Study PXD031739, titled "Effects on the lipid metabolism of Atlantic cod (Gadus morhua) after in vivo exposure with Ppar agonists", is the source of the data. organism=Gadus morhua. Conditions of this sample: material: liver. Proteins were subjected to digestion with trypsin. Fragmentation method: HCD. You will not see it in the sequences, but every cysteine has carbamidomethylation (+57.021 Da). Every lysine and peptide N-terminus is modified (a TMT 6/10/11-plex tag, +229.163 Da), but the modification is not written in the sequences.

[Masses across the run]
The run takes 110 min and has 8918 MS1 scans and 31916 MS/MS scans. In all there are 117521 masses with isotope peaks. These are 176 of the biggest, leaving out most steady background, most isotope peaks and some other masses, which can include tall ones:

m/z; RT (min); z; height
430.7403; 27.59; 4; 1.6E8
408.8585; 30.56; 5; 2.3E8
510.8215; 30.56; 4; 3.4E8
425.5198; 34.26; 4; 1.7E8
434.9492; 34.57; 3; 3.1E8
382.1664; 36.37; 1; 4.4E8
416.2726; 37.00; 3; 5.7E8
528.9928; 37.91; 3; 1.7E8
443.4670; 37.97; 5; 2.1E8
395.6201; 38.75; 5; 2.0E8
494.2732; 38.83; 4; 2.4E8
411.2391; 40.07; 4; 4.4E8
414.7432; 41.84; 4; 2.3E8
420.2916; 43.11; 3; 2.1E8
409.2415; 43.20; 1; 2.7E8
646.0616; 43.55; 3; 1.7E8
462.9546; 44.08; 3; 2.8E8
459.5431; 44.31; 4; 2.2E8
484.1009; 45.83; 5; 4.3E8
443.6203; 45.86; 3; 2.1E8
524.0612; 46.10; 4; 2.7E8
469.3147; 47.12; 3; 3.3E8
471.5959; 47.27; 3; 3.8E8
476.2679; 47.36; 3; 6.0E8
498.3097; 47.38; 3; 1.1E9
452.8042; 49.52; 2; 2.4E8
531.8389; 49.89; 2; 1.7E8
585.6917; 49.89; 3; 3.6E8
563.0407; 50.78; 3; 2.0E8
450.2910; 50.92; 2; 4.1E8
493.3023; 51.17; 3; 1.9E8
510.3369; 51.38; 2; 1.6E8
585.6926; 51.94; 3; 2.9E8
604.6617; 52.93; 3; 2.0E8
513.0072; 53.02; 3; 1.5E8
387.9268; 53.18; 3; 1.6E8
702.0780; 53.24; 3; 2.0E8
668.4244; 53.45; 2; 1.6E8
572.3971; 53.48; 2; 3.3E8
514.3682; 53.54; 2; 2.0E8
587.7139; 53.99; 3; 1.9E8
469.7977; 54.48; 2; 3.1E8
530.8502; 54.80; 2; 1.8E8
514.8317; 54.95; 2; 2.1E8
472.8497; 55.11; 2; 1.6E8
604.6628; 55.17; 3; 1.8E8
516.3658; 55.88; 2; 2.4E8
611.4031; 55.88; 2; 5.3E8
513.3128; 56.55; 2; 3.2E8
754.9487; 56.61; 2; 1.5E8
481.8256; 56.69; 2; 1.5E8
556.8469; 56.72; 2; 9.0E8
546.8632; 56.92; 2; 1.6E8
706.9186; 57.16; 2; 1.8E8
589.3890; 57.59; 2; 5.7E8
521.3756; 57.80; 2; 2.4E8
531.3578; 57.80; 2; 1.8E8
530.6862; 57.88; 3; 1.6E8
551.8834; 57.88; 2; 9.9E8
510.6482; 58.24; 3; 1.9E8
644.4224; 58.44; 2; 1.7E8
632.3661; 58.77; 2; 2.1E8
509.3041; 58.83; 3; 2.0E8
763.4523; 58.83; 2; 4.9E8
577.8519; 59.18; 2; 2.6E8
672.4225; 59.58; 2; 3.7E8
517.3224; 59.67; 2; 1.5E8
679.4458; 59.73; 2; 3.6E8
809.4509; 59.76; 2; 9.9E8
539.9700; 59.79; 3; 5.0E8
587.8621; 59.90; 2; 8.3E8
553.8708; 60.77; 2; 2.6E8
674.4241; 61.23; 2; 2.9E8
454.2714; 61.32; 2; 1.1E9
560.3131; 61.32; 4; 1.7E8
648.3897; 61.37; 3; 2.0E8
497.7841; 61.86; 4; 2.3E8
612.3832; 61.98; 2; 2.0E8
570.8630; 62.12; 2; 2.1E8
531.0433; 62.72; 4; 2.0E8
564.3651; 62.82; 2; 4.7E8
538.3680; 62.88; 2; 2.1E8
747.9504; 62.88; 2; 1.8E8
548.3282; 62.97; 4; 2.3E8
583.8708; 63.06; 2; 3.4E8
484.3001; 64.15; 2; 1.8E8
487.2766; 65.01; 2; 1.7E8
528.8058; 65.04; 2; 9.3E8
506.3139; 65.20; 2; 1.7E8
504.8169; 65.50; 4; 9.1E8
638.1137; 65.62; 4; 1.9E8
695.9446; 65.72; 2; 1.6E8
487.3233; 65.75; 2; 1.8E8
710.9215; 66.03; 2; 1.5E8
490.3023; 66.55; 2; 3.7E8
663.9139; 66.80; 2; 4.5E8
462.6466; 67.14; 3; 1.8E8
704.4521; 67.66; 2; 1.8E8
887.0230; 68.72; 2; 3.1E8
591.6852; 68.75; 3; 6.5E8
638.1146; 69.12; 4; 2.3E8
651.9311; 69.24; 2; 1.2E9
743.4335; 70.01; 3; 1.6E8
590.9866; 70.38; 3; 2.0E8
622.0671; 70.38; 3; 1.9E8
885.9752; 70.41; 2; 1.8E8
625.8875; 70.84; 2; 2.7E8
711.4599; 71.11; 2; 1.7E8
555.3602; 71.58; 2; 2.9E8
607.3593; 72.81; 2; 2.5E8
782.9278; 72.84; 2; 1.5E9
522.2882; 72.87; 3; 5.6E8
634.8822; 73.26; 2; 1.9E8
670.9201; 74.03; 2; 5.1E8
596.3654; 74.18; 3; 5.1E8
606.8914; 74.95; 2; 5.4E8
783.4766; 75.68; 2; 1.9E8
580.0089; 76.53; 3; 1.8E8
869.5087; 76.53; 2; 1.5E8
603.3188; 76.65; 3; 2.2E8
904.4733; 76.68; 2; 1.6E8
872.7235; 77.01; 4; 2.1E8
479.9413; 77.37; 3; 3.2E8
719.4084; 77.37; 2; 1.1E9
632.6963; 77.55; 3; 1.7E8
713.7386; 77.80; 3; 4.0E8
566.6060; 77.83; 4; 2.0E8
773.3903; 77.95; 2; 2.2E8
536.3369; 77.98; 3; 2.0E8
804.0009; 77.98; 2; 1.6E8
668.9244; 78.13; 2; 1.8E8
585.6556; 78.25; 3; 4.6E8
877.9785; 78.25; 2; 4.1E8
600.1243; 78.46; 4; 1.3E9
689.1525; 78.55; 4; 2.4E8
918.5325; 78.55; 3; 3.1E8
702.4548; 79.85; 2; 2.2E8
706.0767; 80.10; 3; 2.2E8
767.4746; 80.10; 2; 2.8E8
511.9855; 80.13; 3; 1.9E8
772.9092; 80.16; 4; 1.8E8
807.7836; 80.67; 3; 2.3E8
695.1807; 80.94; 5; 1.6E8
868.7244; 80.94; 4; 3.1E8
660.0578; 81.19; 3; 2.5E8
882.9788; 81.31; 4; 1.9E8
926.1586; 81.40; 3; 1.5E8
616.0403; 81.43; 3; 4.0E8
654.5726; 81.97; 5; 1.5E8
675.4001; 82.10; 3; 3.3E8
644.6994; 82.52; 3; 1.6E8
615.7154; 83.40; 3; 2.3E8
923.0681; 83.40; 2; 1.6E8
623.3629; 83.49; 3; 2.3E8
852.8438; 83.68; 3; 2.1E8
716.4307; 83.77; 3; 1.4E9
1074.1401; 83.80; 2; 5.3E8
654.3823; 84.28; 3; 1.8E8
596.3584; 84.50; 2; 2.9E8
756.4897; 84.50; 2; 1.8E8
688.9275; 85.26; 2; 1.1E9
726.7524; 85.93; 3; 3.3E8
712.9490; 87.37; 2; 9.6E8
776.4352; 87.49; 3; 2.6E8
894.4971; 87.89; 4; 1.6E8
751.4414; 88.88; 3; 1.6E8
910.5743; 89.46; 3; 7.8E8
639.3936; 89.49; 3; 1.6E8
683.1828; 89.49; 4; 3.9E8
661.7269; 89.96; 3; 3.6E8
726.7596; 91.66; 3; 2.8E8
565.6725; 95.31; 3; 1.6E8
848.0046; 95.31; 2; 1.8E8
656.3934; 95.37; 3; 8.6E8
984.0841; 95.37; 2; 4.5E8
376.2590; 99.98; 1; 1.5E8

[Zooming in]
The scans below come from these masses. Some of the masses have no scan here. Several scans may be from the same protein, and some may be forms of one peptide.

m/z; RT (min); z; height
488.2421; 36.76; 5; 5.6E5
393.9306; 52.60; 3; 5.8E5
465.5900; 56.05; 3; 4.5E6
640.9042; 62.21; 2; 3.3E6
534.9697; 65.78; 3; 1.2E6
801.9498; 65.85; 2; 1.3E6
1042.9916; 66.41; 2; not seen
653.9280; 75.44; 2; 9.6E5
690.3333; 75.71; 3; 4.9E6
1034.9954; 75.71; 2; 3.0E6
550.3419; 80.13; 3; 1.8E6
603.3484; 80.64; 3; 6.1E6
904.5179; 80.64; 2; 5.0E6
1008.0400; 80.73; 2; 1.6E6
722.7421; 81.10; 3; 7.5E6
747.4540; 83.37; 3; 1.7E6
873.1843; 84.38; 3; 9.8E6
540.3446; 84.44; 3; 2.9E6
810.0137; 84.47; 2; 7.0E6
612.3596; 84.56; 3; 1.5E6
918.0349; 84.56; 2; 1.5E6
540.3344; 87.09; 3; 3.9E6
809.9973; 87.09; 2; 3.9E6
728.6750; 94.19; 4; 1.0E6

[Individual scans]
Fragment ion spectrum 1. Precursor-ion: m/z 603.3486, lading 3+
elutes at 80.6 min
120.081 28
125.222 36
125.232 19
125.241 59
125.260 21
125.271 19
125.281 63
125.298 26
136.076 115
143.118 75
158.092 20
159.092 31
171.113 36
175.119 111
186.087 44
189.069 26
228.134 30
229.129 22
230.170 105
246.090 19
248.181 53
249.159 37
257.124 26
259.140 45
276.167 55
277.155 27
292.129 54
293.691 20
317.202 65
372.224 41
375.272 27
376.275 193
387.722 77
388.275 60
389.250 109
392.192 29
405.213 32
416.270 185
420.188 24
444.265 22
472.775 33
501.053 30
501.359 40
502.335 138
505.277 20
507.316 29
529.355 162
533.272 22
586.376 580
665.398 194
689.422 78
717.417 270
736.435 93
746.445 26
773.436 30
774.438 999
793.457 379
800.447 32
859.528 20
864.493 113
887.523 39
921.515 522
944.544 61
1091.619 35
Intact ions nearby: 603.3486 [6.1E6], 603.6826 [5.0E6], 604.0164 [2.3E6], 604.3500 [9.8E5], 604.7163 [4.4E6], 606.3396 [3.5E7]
Fragment assignments:
175.119	y1 +R
276.167	y2 +T
389.250	y3 +L
502.335	y4 +I
665.398	y5 +Y
736.435	y6 +A
793.457	y7 +G
864.493	y8 +A
921.515	y9 +G
1091.619	y11 +GI
317.202	b1 +S
416.270	b2 +V
529.355	b3 +I
586.376	b4 +G
717.417	b5 +M
774.438	b6 +G
887.523	b7 +I
944.544	b8 +G
158.092	y1-NH3
259.140	y2-NH3
372.224	y3-NH3
388.275	a2
501.359	a3
689.422	a5
746.445	a6
859.528	a7
143.118	IG-CO internal
171.113	IG internal
186.087	GAG internal
189.069	GM internal
228.134	GIG internal
246.090	GMG internal
249.159	YI-CO internal
257.124	GAGA internal
277.155	YI internal
292.129	GAY internal
405.213	GAYI internal
136.076	imm(Y)
230.170	whole tag
ID: SVIGMGIGAGAYILTR [near certain]

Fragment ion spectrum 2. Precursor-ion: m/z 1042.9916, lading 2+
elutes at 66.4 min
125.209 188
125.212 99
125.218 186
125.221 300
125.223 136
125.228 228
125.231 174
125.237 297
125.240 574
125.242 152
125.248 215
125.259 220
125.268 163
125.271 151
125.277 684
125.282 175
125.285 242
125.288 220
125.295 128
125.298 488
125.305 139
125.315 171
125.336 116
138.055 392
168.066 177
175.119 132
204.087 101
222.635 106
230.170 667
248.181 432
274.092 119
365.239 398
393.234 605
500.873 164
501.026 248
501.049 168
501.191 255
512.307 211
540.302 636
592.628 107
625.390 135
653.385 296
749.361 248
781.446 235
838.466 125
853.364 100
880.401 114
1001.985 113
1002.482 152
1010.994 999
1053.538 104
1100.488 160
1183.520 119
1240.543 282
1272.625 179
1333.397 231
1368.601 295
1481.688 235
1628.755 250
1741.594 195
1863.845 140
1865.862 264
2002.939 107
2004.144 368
Fragment assignments:
175.119	y1 +R
749.361	y7
880.401	y8 +M
1100.488	y10 +GY
393.234	b1 +Y
540.302	b2 +F
653.385	b3 +I
781.446	b4 +Q
838.466	b5 +G
1183.520	y11-CH4SO
1240.543	y12-CH4SO
1368.601	y13-CH4SO
1481.688	y14-CH4SO
1628.755	y15-CH4SO
1272.625	b9-CH4SO
365.239	a1
512.307	a2
625.390	a3
1010.994	p-CH4SO²⁺
230.170	whole tag
ID: YFIQGM(+15.99)GYMPSASMTR [very likely]; YFLQGM(+15.99)GYMPSASMTR [long shot]
The sequence fits with Ile and with Leu.

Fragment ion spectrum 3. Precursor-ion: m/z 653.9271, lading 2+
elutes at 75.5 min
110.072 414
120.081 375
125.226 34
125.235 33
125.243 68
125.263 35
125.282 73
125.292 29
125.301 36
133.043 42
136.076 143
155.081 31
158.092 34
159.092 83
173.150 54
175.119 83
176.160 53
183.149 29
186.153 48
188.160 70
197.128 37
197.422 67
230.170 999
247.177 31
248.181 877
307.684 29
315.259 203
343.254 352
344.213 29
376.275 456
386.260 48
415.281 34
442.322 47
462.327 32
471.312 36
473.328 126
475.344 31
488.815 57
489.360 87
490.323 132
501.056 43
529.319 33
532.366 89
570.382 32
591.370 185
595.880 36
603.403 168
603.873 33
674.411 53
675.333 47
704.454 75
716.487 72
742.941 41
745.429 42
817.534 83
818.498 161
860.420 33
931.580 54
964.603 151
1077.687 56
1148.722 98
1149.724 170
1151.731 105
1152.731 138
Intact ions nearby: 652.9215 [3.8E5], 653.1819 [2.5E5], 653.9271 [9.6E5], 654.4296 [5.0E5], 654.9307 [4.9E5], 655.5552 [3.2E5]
Fragment assignments:
376.275	y1 +K
489.360	y2 +I
603.403	y3 +N
716.487	y4 +I
817.534	y5 +T
964.603	y6 +F
343.254	b1 +L
490.323	b2 +F
591.370	b3 +T
704.454	b4 +I
818.498	b5 +N
931.580	b6 +I
315.259	a1
462.327	a2
120.081	imm(F)
230.170	whole tag
ID: LFTINIK [near certain]

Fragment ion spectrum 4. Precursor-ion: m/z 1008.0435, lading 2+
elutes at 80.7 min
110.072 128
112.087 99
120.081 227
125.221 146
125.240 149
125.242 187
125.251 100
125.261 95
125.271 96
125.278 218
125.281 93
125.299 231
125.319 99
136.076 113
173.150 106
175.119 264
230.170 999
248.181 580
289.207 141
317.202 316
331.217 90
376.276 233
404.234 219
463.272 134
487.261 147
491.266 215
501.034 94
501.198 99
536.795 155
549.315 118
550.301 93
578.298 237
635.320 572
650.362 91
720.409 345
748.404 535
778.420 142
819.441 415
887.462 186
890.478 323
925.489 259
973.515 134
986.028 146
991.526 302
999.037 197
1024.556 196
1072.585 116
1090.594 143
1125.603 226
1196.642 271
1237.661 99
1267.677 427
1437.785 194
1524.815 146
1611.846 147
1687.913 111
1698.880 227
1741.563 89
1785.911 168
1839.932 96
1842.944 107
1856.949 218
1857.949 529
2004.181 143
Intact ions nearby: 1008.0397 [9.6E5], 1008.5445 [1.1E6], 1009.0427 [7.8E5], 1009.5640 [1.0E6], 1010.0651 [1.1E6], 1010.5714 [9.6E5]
Fragment assignments:
175.119	y1 +R
549.315	y5
650.362	y6 +T
778.420	y8 +GA
925.489	y9 +F
1024.556	y10 +V
1125.603	y11 +T
1196.642	y12 +A
1267.677	y13 +A
1437.785	y15 +GI
1524.815	y16 +S
1611.846	y17 +S
1698.880	y18 +S
317.202	b1 +S
404.234	b2 +S
491.266	b3 +S
578.298	b4 +S
635.320	b5 +G
748.404	b6 +I
819.441	b7 +A
890.478	b8 +A
991.526	b9 +T
1090.594	b10 +V
1237.661	b11 +F
973.515	b9-H2O
1072.585	b10-H2O
289.207	a1
463.272	a3
550.301	a4
720.409	a6
999.037	p-H2O²⁺
112.087	imm(R-NH3)
120.081	imm(F)
230.170	whole tag
ID: SSSSGIAATVFGATGFLGR [near certain]

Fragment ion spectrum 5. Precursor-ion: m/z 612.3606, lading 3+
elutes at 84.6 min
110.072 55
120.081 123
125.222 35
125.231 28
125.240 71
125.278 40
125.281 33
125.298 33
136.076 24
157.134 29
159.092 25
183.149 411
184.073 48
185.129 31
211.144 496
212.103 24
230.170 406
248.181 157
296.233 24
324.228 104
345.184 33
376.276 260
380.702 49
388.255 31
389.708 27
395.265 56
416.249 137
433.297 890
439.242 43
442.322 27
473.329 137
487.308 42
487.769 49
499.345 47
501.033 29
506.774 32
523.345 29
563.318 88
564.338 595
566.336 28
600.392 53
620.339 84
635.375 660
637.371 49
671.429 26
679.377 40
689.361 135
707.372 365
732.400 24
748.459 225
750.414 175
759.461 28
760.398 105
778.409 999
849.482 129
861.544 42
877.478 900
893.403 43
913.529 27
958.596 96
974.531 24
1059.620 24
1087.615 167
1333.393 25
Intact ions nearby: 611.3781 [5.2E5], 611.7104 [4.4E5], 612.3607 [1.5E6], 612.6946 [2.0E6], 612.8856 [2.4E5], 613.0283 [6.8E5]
Fragment assignments:
376.276	y1 +K
433.297	y2 +G
564.338	y3 +M
635.375	y4 +A
748.459	y5 +I
861.544	y6 +L
958.596	y7 +P
416.249	b1 +W
563.318	b2 +F
620.339	b3 +G
707.372	b4 +S
778.409	b5 +A
877.478	b6 +V
974.531	b7 +P
1087.615	b8 +L
689.361	b4-H2O
760.398	b5-H2O
388.255	a1
679.377	a4
750.414	a5
849.482	a6
1059.620	a8
157.134	IA-CO internal
183.149	PL-CO internal
185.129	IA internal
211.144	PL internal
324.228	PLI internal
395.265	PLIA internal
120.081	imm(F)
159.092	imm(W)
230.170	whole tag
ID: WFGSAVPLIAMGK [near certain]

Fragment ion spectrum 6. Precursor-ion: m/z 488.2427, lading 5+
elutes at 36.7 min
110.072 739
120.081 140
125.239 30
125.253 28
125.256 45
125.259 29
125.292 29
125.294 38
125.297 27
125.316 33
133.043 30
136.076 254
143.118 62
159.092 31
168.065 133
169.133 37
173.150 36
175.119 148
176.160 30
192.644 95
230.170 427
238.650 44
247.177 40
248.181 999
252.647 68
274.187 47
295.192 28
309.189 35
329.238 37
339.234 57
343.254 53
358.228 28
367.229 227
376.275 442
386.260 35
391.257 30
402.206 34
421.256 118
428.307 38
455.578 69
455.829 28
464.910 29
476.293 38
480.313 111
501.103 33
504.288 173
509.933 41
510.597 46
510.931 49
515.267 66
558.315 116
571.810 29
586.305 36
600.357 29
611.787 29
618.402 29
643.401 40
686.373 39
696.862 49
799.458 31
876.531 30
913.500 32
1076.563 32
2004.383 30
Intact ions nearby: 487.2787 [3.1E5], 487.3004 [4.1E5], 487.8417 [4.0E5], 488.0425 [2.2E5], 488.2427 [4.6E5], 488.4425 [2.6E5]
Fragment assignments:
175.119	y1 +R
274.187	y2 +V
421.256	y3 +F
558.315	y4 +H
686.373	y5 +Q
799.458	y6 +L
913.500	y7 +N
1076.563	y8 +Y
367.229	b1 +H
504.288	b2 +H
252.647	b2²⁺
309.189	b3²⁺ +I
611.787	b8²⁺
339.234	a1
476.293	a2
110.072	imm(H)
120.081	imm(F)
136.076	imm(Y)
230.170	whole tag
ID: HHIMNDMNHYNLQHFVR selected as M+2 [near certain]

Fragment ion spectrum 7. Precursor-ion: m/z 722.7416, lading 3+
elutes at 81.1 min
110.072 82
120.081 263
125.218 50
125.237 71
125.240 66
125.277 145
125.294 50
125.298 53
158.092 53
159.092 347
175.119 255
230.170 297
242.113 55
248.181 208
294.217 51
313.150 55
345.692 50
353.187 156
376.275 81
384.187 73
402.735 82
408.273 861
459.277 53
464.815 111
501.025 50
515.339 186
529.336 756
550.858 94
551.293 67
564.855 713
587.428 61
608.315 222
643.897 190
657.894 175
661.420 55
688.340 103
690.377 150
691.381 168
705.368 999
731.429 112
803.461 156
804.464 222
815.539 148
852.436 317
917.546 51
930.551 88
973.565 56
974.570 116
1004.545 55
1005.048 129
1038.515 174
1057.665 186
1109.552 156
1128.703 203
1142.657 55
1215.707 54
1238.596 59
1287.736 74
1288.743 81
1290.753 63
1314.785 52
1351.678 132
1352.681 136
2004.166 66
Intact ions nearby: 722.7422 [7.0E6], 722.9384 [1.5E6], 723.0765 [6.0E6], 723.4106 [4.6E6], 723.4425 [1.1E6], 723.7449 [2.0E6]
Fragment assignments:
175.119	y1 +R
551.293	y5
608.315	y6 +G
705.368	y7 +P
353.187	y7²⁺
852.436	y8 +F
1038.515	y9 +W
1109.552	y10 +A
1238.596	y11 +E
1351.678	y12 +L
587.428	b1 +K
294.217	b1²⁺
815.539	b3 +LD
408.273	b3²⁺
464.815	b4²⁺ +L
1057.665	b5 +E
529.336	b5²⁺
1128.703	b6 +A
564.855	b6²⁺
1314.785	b7 +W
657.894	b7²⁺
731.429	b8²⁺ +F
158.092	y1-NH3
688.340	y7-NH3
242.113	PGS internal
313.150	PGSA internal
384.187	PGSAA internal
120.081	imm(F)
159.092	imm(W)
230.170	whole tag
1352.681	y12 iso1
ID: KLDLEAWFPGSAAFR [likely]

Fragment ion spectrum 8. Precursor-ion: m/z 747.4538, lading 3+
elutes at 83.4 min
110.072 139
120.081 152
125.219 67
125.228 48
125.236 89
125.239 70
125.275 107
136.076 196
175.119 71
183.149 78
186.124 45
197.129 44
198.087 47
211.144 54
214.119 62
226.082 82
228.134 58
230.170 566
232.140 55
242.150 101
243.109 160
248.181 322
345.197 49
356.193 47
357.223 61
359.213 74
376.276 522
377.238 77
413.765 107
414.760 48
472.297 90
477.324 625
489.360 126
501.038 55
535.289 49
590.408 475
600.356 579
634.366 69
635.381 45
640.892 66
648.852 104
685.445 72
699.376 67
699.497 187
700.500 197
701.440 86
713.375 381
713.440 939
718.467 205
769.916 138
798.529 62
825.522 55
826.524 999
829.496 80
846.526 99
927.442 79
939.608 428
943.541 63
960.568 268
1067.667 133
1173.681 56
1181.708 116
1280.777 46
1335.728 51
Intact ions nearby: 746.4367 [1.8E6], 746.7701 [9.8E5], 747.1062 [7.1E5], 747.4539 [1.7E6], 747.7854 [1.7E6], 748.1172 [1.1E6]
Fragment assignments:
376.276	y1 +K
477.324	y2 +T
590.408	y3 +L
718.467	y4 +Q
846.526	y5 +Q
960.568	y6 +N
1173.681	y8 +NV
359.213	b1 +E
472.297	b2 +L
600.356	b3 +Q
713.440	b4 +L
826.524	b5 +L
939.608	b6 +I
1067.667	b7 +Q
1181.708	b8 +N
1280.777	b9 +V
701.440	y4-NH3
829.496	y5-NH3
414.760	y5-H2O²⁺
943.541	y6-NH3
685.445	a4
798.529	a5
186.124	NV-CO internal
214.119	NV internal
242.150	LQ internal
243.109	QN internal
356.193	IQN internal
230.170	whole tag
ID: ELQLLIQNVNQQLTK [near certain]

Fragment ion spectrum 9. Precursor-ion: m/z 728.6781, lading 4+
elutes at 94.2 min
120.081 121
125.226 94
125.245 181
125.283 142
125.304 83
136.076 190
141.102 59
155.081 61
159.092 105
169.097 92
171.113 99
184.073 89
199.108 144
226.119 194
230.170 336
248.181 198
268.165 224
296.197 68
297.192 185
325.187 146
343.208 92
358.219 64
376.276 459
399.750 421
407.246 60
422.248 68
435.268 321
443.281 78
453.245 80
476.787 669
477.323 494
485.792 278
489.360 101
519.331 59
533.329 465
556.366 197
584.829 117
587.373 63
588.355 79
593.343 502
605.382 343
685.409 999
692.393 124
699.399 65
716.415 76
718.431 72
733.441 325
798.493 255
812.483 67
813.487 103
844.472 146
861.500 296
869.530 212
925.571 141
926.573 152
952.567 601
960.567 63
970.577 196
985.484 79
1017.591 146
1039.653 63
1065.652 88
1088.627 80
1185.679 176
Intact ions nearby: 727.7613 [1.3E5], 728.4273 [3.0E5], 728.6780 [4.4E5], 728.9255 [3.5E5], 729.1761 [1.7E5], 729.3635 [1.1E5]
Fragment assignments:
376.276	y1 +K
477.323	y2 +T
605.382	y3 +Q
733.441	y4 +Q
861.500	y5 +Q
960.567	y6 +V
1017.591	y7 +G
1088.627	y8 +A
1185.679	y9 +P
593.343	y9²⁺
692.393	y11²⁺ +PT
443.281	b3 +AAA
556.366	b4 +L
685.409	b5 +E
798.493	b6 +L
869.530	b7 +A
970.577	b8 +T
587.373	y3-H2O
588.355	y3-NH3
716.415	y4-NH3
358.219	y4-H2O²⁺
844.472	y5-NH3
422.248	y5-H2O²⁺
584.829	y9-NH3²⁺
952.567	b8-H2O
1065.652	b9-H2O
141.102	PA-CO internal
169.097	PA internal
171.113	PT-CO internal
199.108	PT internal
226.119	PAG internal
325.187	PAGV internal
453.245	PAGVQ internal
230.170	whole tag
ID: AAALELATLLLSMPTPAGVQQQTK selected as M+1 [near certain]

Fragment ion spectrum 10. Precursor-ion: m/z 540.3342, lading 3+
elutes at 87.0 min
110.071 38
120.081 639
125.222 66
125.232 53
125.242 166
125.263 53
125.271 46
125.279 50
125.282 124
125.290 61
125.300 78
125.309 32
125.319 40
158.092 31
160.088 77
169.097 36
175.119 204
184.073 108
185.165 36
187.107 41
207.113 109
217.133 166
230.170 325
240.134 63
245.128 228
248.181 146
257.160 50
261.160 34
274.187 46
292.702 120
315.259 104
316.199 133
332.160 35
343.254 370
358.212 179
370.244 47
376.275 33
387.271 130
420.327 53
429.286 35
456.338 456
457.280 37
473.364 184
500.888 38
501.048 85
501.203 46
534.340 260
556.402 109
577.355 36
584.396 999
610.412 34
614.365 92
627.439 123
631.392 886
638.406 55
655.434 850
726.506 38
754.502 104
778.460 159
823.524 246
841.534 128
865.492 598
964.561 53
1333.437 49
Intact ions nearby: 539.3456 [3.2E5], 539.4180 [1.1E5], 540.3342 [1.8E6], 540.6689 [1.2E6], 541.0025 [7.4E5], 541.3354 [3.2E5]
Fragment assignments:
175.119	y1 +R
274.187	y2 +V
387.271	y3 +L
534.340	y4 +F
631.392	y5 +P
316.199	y5²⁺
778.460	y6 +F
865.492	y7 +S
964.561	y8 +V
343.254	b1 +I
456.338	b2 +L
584.396	b3 +Q
655.434	b4 +A
754.502	b5 +V
841.534	b6 +S
158.092	y1-NH3
257.160	y2-NH3
370.244	y3-NH3
614.365	y5-NH3
638.406	b4-NH3
823.524	b6-H2O
315.259	a1
556.402	a3
627.439	a4
726.506	a5
169.097	VS-H2O internal
187.107	VS internal
217.133	FP-CO internal
245.128	FP internal
261.160	FL internal
332.160	SFP internal
358.212	PFL internal
457.280	PFLV internal
120.081	imm(F)
230.170	whole tag
ID: ILQAVSFPFLVR [near certain]

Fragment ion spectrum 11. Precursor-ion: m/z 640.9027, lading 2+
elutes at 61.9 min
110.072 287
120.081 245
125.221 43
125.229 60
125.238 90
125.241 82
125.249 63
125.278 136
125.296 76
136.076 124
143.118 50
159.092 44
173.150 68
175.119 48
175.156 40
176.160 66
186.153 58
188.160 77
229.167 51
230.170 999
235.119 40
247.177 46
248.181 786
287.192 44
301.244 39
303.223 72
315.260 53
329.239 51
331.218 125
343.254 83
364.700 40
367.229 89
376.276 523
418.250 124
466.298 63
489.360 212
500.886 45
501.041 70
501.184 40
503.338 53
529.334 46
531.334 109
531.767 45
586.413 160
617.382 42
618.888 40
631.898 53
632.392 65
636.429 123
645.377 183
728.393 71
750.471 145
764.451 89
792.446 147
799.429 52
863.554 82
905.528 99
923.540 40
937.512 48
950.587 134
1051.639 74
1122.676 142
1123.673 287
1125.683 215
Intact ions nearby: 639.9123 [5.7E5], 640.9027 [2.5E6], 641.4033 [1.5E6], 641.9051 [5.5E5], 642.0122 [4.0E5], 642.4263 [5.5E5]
Fragment assignments:
376.276	y1 +K
489.360	y2 +L
636.429	y3 +F
750.471	y4 +N
863.554	y5 +L
950.587	y6 +S
331.218	b1 +T
418.250	b2 +S
531.334	b3 +L
645.377	b4 +N
792.446	b5 +F
905.528	b6 +L
367.229	y4-NH3²⁺
303.223	a1
503.338	a3
617.382	a4
764.451	a5
631.898	p-H2O²⁺
632.392	p-NH3²⁺
120.081	imm(F)
230.170	whole tag
ID: TSLNFLK [near certain]

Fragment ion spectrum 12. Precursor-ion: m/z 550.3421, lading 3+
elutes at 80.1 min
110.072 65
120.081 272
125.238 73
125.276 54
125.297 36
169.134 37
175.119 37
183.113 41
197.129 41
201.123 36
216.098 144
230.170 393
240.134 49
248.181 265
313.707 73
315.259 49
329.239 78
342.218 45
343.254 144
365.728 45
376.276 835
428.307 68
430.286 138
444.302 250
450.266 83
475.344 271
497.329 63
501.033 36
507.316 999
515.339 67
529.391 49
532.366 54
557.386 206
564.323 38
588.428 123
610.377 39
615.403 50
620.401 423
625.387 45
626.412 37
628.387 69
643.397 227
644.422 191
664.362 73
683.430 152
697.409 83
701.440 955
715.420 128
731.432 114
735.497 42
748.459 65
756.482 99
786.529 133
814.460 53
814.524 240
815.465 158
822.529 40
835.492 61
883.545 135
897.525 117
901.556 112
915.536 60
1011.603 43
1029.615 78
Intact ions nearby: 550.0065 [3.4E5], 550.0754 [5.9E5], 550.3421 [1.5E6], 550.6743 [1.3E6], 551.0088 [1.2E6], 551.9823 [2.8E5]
Fragment assignments:
376.276	y1 +K
507.316	y2 +M
620.401	y3 +L
748.459	y4 +Q
835.492	y5 +S
343.254	b1 +I
444.302	b2 +T
557.386	b3 +I
644.422	b4 +S
701.440	b5 +G
814.524	b6 +L
901.556	b7 +S
1029.615	b8 +Q
731.432	y4-NH3
626.412	b4-H2O
683.430	b5-H2O
883.545	b7-H2O
1011.603	b8-H2O
315.259	a1
529.391	a3
786.529	a6
183.113	IS-H2O internal
201.123	IS internal
216.098	SQ internal
230.170	whole tag
ID: ITISGLSQLMK [near certain]

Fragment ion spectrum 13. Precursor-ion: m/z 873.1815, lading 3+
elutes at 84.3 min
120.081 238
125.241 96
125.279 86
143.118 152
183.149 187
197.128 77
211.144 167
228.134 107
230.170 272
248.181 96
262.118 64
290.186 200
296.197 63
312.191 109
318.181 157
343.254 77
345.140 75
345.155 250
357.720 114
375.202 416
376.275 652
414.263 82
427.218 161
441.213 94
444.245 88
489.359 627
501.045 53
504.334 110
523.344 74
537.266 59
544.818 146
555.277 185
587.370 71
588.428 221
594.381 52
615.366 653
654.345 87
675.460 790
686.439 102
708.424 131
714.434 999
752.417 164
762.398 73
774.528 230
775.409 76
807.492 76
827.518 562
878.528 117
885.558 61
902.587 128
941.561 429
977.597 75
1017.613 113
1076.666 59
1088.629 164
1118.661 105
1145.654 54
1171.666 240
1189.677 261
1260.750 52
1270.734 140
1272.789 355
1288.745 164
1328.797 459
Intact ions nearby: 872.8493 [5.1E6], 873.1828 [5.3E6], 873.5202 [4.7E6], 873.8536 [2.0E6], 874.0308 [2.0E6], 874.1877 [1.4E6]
Fragment assignments:
376.275	y1 +K
489.359	y2 +I
588.428	y3 +V
675.460	y4 +S
774.528	y5 +V
902.587	y6 +Q
1017.613	y7 +D
1118.661	y8 +T
1328.797	y10 +PL
343.254	b1 +L
615.366	b4 +SGQ
714.434	b5 +V
827.518	b6 +L
941.561	b7 +N
1088.629	b8 +F
1189.677	b9 +T
1288.745	b10 +V
885.558	y6-NH3
1171.666	b9-H2O
1270.734	b10-H2O
587.370	a4
686.439	a5
1260.750	a10
183.149	PL-CO internal
197.128	VP internal
211.144	PL internal
228.134	QV internal
262.118	NF internal
312.191	PLT internal
345.140	TDQ internal
375.202	LNF internal
427.218	PLTD internal
555.277	PLTDQ internal
654.345	PLTDQV internal
120.081	imm(F)
230.170	whole tag
ID: LSGQVLNFTVPLTDQVSVIK selected as M+1 [near certain]

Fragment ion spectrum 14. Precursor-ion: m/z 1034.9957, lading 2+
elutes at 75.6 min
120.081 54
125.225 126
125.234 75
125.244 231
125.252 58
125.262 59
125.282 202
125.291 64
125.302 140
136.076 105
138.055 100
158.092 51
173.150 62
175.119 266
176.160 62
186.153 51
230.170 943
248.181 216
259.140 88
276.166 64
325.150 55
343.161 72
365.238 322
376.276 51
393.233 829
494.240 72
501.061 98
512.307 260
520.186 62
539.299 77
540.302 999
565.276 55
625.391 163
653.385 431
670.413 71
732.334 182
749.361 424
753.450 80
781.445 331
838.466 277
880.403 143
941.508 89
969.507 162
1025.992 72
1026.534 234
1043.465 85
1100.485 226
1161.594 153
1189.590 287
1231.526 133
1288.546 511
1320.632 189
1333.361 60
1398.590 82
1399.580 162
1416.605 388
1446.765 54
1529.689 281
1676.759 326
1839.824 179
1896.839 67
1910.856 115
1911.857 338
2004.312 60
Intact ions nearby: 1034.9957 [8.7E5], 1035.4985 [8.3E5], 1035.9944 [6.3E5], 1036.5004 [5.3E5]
Relative to scan 2, this peptide measures about 15.99 Da lighter. Recurring here: scan 2's b2, b3, b4, b5, y1, y7, y8 and y10.
Fragment assignments:
175.119	y1 +R
276.166	y2 +T
494.240	y4 +SM
565.276	y5 +A
749.361	y7 +PS
880.403	y8 +M
1043.465	y9 +Y
1100.485	y10 +G
1231.526	y11 +M
1288.546	y12 +G
1416.605	y13 +Q
1529.689	y14 +I
1676.759	y15 +F
393.233	b1 +Y
540.302	b2 +F
653.385	b3 +I
781.445	b4 +Q
838.466	b5 +G
969.507	b6 +M
1026.534	b7 +G
1189.590	b8 +Y
1320.632	b9 +M
158.092	y1-NH3
259.140	y2-NH3
732.334	y7-NH3
1398.590	y13-H2O
1399.580	y13-NH3
365.238	a1
512.307	a2
625.391	a3
753.450	a4
941.508	a6
1161.594	a8
1025.992	p-H2O²⁺
343.161	PSAS internal
120.081	imm(F)
136.076	imm(Y)
230.170	whole tag
ID: YFIQGMGYMPSASMTR [very likely]; YFLQGMGYMPSASMTR [long shot]
The sequence fits with Ile and with Leu.

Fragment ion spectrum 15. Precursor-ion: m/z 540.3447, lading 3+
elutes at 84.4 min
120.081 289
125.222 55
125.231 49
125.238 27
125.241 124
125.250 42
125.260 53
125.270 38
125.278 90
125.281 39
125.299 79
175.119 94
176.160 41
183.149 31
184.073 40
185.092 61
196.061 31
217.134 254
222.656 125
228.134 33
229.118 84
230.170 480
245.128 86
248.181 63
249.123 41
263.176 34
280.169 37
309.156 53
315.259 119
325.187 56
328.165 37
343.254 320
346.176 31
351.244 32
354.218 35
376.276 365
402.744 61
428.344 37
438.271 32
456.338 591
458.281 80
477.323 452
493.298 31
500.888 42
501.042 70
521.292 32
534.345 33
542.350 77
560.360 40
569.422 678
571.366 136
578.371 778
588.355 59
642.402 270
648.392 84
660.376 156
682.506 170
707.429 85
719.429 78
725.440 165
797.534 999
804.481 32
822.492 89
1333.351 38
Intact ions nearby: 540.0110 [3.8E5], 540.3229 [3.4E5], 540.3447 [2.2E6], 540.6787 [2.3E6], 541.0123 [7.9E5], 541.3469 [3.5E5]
Fragment assignments:
376.276	y1 +K
477.323	y2 +T
578.371	y3 +T
725.440	y4 +F
822.492	y5 +P
343.254	b1 +I
456.338	b2 +L
569.422	b3 +I
682.506	b4 +L
797.534	b5 +D
560.360	y3-H2O
707.429	y4-H2O
354.218	y4-H2O²⁺
804.481	y5-H2O
402.744	y5-H2O²⁺
315.259	a1
428.344	a2
534.345	p-H2O³⁺
217.134	PF-CO internal
229.118	LD internal
245.128	PF internal
249.123	FT internal
328.165	PFT-H2O internal
346.176	PFT internal
120.081	imm(F)
230.170	whole tag
ID: ILILDPFTTK [near certain]

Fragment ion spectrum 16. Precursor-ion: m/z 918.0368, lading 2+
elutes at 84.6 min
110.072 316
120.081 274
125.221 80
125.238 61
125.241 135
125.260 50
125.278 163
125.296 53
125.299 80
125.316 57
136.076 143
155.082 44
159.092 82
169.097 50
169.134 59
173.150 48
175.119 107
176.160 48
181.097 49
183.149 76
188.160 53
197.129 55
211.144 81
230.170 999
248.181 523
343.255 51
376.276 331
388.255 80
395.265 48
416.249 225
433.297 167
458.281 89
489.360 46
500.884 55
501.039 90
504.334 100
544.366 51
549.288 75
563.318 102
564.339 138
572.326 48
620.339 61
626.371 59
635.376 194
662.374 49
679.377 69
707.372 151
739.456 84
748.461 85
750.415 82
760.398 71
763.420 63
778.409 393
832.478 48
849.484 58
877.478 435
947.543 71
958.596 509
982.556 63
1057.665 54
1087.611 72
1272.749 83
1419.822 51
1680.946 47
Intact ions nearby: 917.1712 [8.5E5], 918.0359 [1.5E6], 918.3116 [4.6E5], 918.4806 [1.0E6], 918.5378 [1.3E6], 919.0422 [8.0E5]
Same neutral mass as scan 5, at another charge and at about the same time. The peaks in common include that scan's b6, b8, y1, y2, y3, y4, y5 and y7.
Fragment assignments:
376.276	y1 +K
433.297	y2 +G
564.339	y3 +M
635.376	y4 +A
748.461	y5 +I
958.596	y7 +PL
1057.665	y8 +V
1272.749	y11 +GSA
1419.822	y12 +F
416.249	b1 +W
563.318	b2 +F
620.339	b3 +G
707.372	b4 +S
778.409	b5 +A
877.478	b6 +V
1087.611	b8 +PL
760.398	b5-H2O
388.255	a1
679.377	a4
750.415	a5
849.484	a6
169.134	VP-CO internal
183.149	PL-CO internal
197.129	VP internal
211.144	PL internal
395.265	PLIA internal
120.081	imm(F)
159.092	imm(W)
230.170	whole tag
ID: WFGSAVPLIAMGK [near certain]

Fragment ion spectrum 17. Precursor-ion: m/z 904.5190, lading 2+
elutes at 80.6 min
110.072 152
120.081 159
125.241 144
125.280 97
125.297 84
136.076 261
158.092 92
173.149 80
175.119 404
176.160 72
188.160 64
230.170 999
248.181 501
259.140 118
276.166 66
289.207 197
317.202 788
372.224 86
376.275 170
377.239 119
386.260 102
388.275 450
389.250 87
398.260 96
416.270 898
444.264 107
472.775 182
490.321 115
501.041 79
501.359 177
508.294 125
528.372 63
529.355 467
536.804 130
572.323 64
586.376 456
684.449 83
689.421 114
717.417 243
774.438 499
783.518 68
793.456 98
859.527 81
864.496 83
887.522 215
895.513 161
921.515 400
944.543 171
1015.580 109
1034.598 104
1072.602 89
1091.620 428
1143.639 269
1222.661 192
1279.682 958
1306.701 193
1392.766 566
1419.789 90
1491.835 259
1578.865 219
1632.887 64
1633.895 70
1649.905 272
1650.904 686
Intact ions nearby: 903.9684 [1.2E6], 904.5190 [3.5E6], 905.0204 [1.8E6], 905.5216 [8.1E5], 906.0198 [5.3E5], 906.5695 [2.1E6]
The same neutral mass as scan 1, in a different charge state and at about the same time. Shared peaks include scan 1's b8, y1, y2, y3, y7, y8, y9 and y11.
Fragment assignments:
175.119	y1 +R
276.166	y2 +T
389.250	y3 +L
793.456	y7
864.496	y8 +A
921.515	y9 +G
1034.598	y10 +I
1091.620	y11 +G
1222.661	y12 +M
1279.682	y13 +G
1392.766	y14 +I
1491.835	y15 +V
317.202	b1 +S
416.270	b2 +V
529.355	b3 +I
586.376	b4 +G
717.417	b5 +M
774.438	b6 +G
887.522	b7 +I
944.543	b8 +G
1015.580	b9 +A
1072.602	b10 +G
1143.639	b11 +A
1306.701	b12 +Y
1419.789	b13 +I
158.092	y1-NH3
259.140	y2-NH3
372.224	y3-NH3
398.260	b2-H2O
289.207	a1
388.275	a2
501.359	a3
689.421	a5
859.527	a7
895.513	p-H2O²⁺
136.076	imm(Y)
230.170	whole tag
ID: SVIGMGIGAGAYILTR [near certain]

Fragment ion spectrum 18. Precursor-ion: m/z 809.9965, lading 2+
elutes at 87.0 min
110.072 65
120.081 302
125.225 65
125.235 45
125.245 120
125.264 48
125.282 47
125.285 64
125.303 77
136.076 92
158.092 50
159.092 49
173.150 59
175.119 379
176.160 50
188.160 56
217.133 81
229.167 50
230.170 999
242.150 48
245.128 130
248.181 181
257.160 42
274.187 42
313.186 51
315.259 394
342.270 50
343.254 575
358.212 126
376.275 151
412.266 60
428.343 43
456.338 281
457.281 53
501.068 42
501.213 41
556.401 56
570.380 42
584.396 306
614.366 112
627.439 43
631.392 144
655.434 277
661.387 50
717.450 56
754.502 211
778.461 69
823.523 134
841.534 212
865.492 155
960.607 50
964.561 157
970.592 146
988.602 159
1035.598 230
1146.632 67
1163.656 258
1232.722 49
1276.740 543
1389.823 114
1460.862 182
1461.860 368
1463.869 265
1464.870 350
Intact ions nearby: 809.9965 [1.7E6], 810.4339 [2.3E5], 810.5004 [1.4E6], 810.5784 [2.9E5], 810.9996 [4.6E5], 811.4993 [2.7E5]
The same neutral mass as scan 10, at another charge and at about the same time. The peaks in common include scan 10's b5, b6, y1, y2, y5, y6, y7 and y8.
Fragment assignments:
175.119	y1 +R
274.187	y2 +V
631.392	y5 +PFL
778.461	y6 +F
865.492	y7 +S
964.561	y8 +V
1035.598	y9 +A
1163.656	y10 +Q
1276.740	y11 +L
343.254	b1 +I
456.338	b2 +L
584.396	b3 +Q
655.434	b4 +A
754.502	b5 +V
841.534	b6 +S
988.602	b7 +F
1232.722	b9 +PF
158.092	y1-NH3
257.160	y2-NH3
614.366	y5-NH3
1146.632	y10-NH3
823.523	b6-H2O
970.592	b7-H2O
315.259	a1
428.343	a2
556.401	a3
627.439	a4
960.607	a7
217.133	FP-CO internal
242.150	LQ internal
245.128	FP internal
313.186	LQA internal
358.212	PFL internal
457.281	PFLV internal
120.081	imm(F)
230.170	whole tag
ID: ILQAVSFPFLVR [near certain]

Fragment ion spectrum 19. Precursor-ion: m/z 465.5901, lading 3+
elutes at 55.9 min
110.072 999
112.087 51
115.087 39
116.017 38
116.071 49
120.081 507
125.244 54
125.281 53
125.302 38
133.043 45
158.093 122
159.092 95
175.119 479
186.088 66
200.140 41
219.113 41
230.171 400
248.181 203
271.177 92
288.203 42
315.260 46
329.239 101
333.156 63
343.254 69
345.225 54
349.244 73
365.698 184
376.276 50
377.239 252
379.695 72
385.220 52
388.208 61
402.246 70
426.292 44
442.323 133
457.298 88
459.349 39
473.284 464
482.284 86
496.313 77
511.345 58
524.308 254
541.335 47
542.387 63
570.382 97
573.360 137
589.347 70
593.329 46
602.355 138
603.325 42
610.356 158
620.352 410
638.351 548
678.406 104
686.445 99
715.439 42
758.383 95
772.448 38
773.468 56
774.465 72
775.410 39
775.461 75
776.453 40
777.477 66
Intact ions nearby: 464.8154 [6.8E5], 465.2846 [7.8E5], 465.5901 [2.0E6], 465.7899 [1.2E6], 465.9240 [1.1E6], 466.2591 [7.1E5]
Fragment assignments:
175.119	y1 +R
288.203	y2 +L
402.246	y3 +N
473.284	y4 +A
620.352	y5 +F
377.239	b1 +F
524.308	b2 +F
638.351	b3 +N
775.410	b4 +H
388.208	b4²⁺
158.093	y1-NH3
271.177	y2-NH3
385.220	y3-NH3
603.325	y5-NH3
758.383	b4-NH3
379.695	b4-NH3²⁺
349.244	a1
496.313	a2
610.356	a3
186.088	AN internal
219.113	FA internal
333.156	FAN internal
110.072	imm(H)
112.087	imm(R-NH3)
120.081	imm(F)
230.171	whole tag
ID: FFNHFANLR [near certain]
Probably mixed in: VLCLPVHGLR, charge 3, m/z 464.95; its peaks: y3 345.225, b2 442.323, y4 482.284, b3 602.355, y6 678.406, b4 715.439

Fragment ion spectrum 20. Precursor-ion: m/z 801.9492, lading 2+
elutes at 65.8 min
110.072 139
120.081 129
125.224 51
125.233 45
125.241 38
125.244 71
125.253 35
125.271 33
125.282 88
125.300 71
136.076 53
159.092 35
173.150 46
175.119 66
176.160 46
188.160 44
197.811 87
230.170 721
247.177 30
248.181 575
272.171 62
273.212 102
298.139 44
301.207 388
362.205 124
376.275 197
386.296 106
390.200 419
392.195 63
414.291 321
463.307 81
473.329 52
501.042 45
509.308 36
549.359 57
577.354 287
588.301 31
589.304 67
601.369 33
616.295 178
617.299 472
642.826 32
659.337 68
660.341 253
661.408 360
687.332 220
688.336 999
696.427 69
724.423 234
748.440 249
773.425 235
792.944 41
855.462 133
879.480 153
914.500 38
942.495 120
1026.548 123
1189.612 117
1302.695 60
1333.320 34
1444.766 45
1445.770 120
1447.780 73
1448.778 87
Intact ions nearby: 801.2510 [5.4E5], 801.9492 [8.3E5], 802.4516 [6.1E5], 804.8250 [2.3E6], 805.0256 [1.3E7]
Fragment assignments:
376.275	y1 +K
463.307	y2 +S
661.408	y4 +PT
748.440	y5 +S
879.480	y6 +M
1026.548	y7 +F
1189.612	y8 +Y
1302.695	y9 +I
301.207	b1 +A
414.291	b2 +I
577.354	b3 +Y
724.423	b4 +F
855.462	b5 +M
942.495	b6 +S
273.212	a1
386.296	a2
549.359	a3
696.427	a4
914.500	a6
792.944	p-H2O²⁺
120.081	imm(F)
136.076	imm(Y)
230.170	whole tag
ID: AIYFMSPTSK [near certain]

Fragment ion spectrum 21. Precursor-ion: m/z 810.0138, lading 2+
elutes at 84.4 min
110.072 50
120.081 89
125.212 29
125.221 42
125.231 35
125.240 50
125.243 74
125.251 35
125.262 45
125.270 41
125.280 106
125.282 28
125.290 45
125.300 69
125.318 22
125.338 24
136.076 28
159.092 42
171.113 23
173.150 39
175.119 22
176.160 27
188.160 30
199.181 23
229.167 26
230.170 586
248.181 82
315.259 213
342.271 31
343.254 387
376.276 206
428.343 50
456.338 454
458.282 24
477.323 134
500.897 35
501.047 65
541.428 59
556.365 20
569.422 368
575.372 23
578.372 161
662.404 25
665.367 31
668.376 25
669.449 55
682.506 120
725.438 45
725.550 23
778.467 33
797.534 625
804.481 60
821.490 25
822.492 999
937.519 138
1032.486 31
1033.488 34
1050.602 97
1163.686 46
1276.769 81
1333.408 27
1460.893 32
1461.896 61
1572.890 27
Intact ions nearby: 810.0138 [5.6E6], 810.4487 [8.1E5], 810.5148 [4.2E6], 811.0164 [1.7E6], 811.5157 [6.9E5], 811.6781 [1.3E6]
The same neutral mass as scan 15, at another charge and at about the same time. The peaks in common include that scan's b3, b4, b5, y1, y2, y3, y4 and y5.
Fragment assignments:
376.276	y1 +K
477.323	y2 +T
578.372	y3 +T
725.438	y4 +F
822.492	y5 +P
937.519	y6 +D
1050.602	y7 +L
1163.686	y8 +I
1276.769	y9 +L
343.254	b1 +I
456.338	b2 +L
569.422	b3 +I
682.506	b4 +L
797.534	b5 +D
804.481	y5-H2O
315.259	a1
428.343	a2
541.428	a3
120.081	imm(F)
230.170	whole tag
ID: ILILDPFTTK [near certain]

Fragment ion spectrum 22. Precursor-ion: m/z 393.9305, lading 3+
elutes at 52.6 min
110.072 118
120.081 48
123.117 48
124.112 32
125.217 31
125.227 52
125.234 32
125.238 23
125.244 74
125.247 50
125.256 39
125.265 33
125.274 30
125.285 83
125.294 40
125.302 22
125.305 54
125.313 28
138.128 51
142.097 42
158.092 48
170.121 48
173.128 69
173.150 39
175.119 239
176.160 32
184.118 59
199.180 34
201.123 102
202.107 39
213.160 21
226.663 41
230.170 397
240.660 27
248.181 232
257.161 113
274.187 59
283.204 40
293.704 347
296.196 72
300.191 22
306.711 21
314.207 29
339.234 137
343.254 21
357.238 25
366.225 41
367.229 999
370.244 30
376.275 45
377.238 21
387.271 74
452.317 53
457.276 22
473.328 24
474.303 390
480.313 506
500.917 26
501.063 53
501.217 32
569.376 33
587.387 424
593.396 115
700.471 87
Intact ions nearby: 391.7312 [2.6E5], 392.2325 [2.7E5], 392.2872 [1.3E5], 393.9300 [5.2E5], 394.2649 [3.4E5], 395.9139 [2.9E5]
Fragment assignments:
175.119	y1 +R
274.187	y2 +V
387.271	y3 +L
474.303	y4 +S
587.387	y5 +L
700.471	y6 +L
367.229	b1 +H
184.118	b1²⁺
480.313	b2 +I
240.660	b2²⁺
593.396	b3 +L
158.092	y1-NH3
257.161	y2-NH3
370.244	y3-NH3
457.276	y4-NH3
569.376	y5-H2O
339.234	a1
452.317	a2
173.128	LS-CO internal
201.123	LS internal
213.160	LV internal
296.196	LLS-H2O internal
300.191	SLV internal
314.207	LLS internal
110.072	imm(H)
230.170	whole tag
ID: HILLSLVR [near certain]

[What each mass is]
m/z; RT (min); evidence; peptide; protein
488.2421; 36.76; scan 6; HHIMNDMNHYNLQHFVR selected as M+2; NDRG1
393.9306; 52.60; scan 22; HILLSLVR; ubr4
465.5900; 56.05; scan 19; FFNHFANLR; ndufa9a
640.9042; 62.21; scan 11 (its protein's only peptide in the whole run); TSLNFLK; PPIL4 (rests on one peptide)
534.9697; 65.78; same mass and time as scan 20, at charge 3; AIYFMSPTSK; stxbp3
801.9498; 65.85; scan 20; AIYFMSPTSK; stxbp3
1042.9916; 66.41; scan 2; YFIQGM(+15.99)GYMPSASMTR; NDRG1
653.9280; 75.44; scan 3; LFTINIK; ubr4
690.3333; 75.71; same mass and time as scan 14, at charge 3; YFIQGMGYMPSASMTR; NDRG1
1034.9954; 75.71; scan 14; YFIQGMGYMPSASMTR; NDRG1
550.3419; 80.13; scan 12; ITISGLSQLMK; stxbp3
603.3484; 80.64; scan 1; SVIGMGIGAGAYILTR; NDRG1
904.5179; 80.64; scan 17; SVIGMGIGAGAYILTR; NDRG1
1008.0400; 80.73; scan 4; SSSSGIAATVFGATGFLGR; ndufa9a
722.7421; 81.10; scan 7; KLDLEAWFPGSAAFR (uncertain); -
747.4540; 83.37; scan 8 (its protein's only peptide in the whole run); ELQLLIQNVNQQLTK; KTN1 (rests on one peptide)
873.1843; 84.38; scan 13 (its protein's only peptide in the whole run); LSGQVLNFTVPLTDQVSVIK selected as M+1; sf3a1 (rests on one peptide)
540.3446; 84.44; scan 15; ILILDPFTTK; stxbp3
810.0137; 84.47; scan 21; ILILDPFTTK; stxbp3
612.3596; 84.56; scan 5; WFGSAVPLIAMGK; ndufa9a
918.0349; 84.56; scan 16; WFGSAVPLIAMGK; ndufa9a
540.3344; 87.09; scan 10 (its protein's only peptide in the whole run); ILQAVSFPFLVR; prkacaa (rests on one peptide)
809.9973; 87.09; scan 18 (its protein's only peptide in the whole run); ILQAVSFPFLVR; prkacaa (rests on one peptide)
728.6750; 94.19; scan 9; AAALELATLLLSMPTPAGVQQQTK selected as M+1; ubr4

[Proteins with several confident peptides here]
- Scans 1, 2, 6, 14 and 17: 3 peptides of N-myc downstream regulated 1a (NDRG1, A0A8C4ZP27). These scans cover residues 131-146, 211-227 and 307-322 of its 403 residues.
- Scans 3, 9 and 22: 3 peptides of UBR-type domain-containing protein (ubr4, A0A8C5BHJ6). These scans cover residues 1292-1299, 2151-2157 and 2510-2533 of its 5172 residues.
- Scans 4, 5, 16 and 19: 3 peptides of NADH dehydrogenase [ubiquinone] 1 alpha subcomplex subunit 9, mitochondrial (ndufa9a, A0A8C5C5B9). These scans cover residues 55-73 and 219-240 of its 384 residues.
- Scans 12, 15, 20 and 21: 3 peptides of Syntaxin binding protein 3 (stxbp3, A0A8C5C3K8). These scans cover residues 48-57, 91-100 and 334-344 of its 606 residues.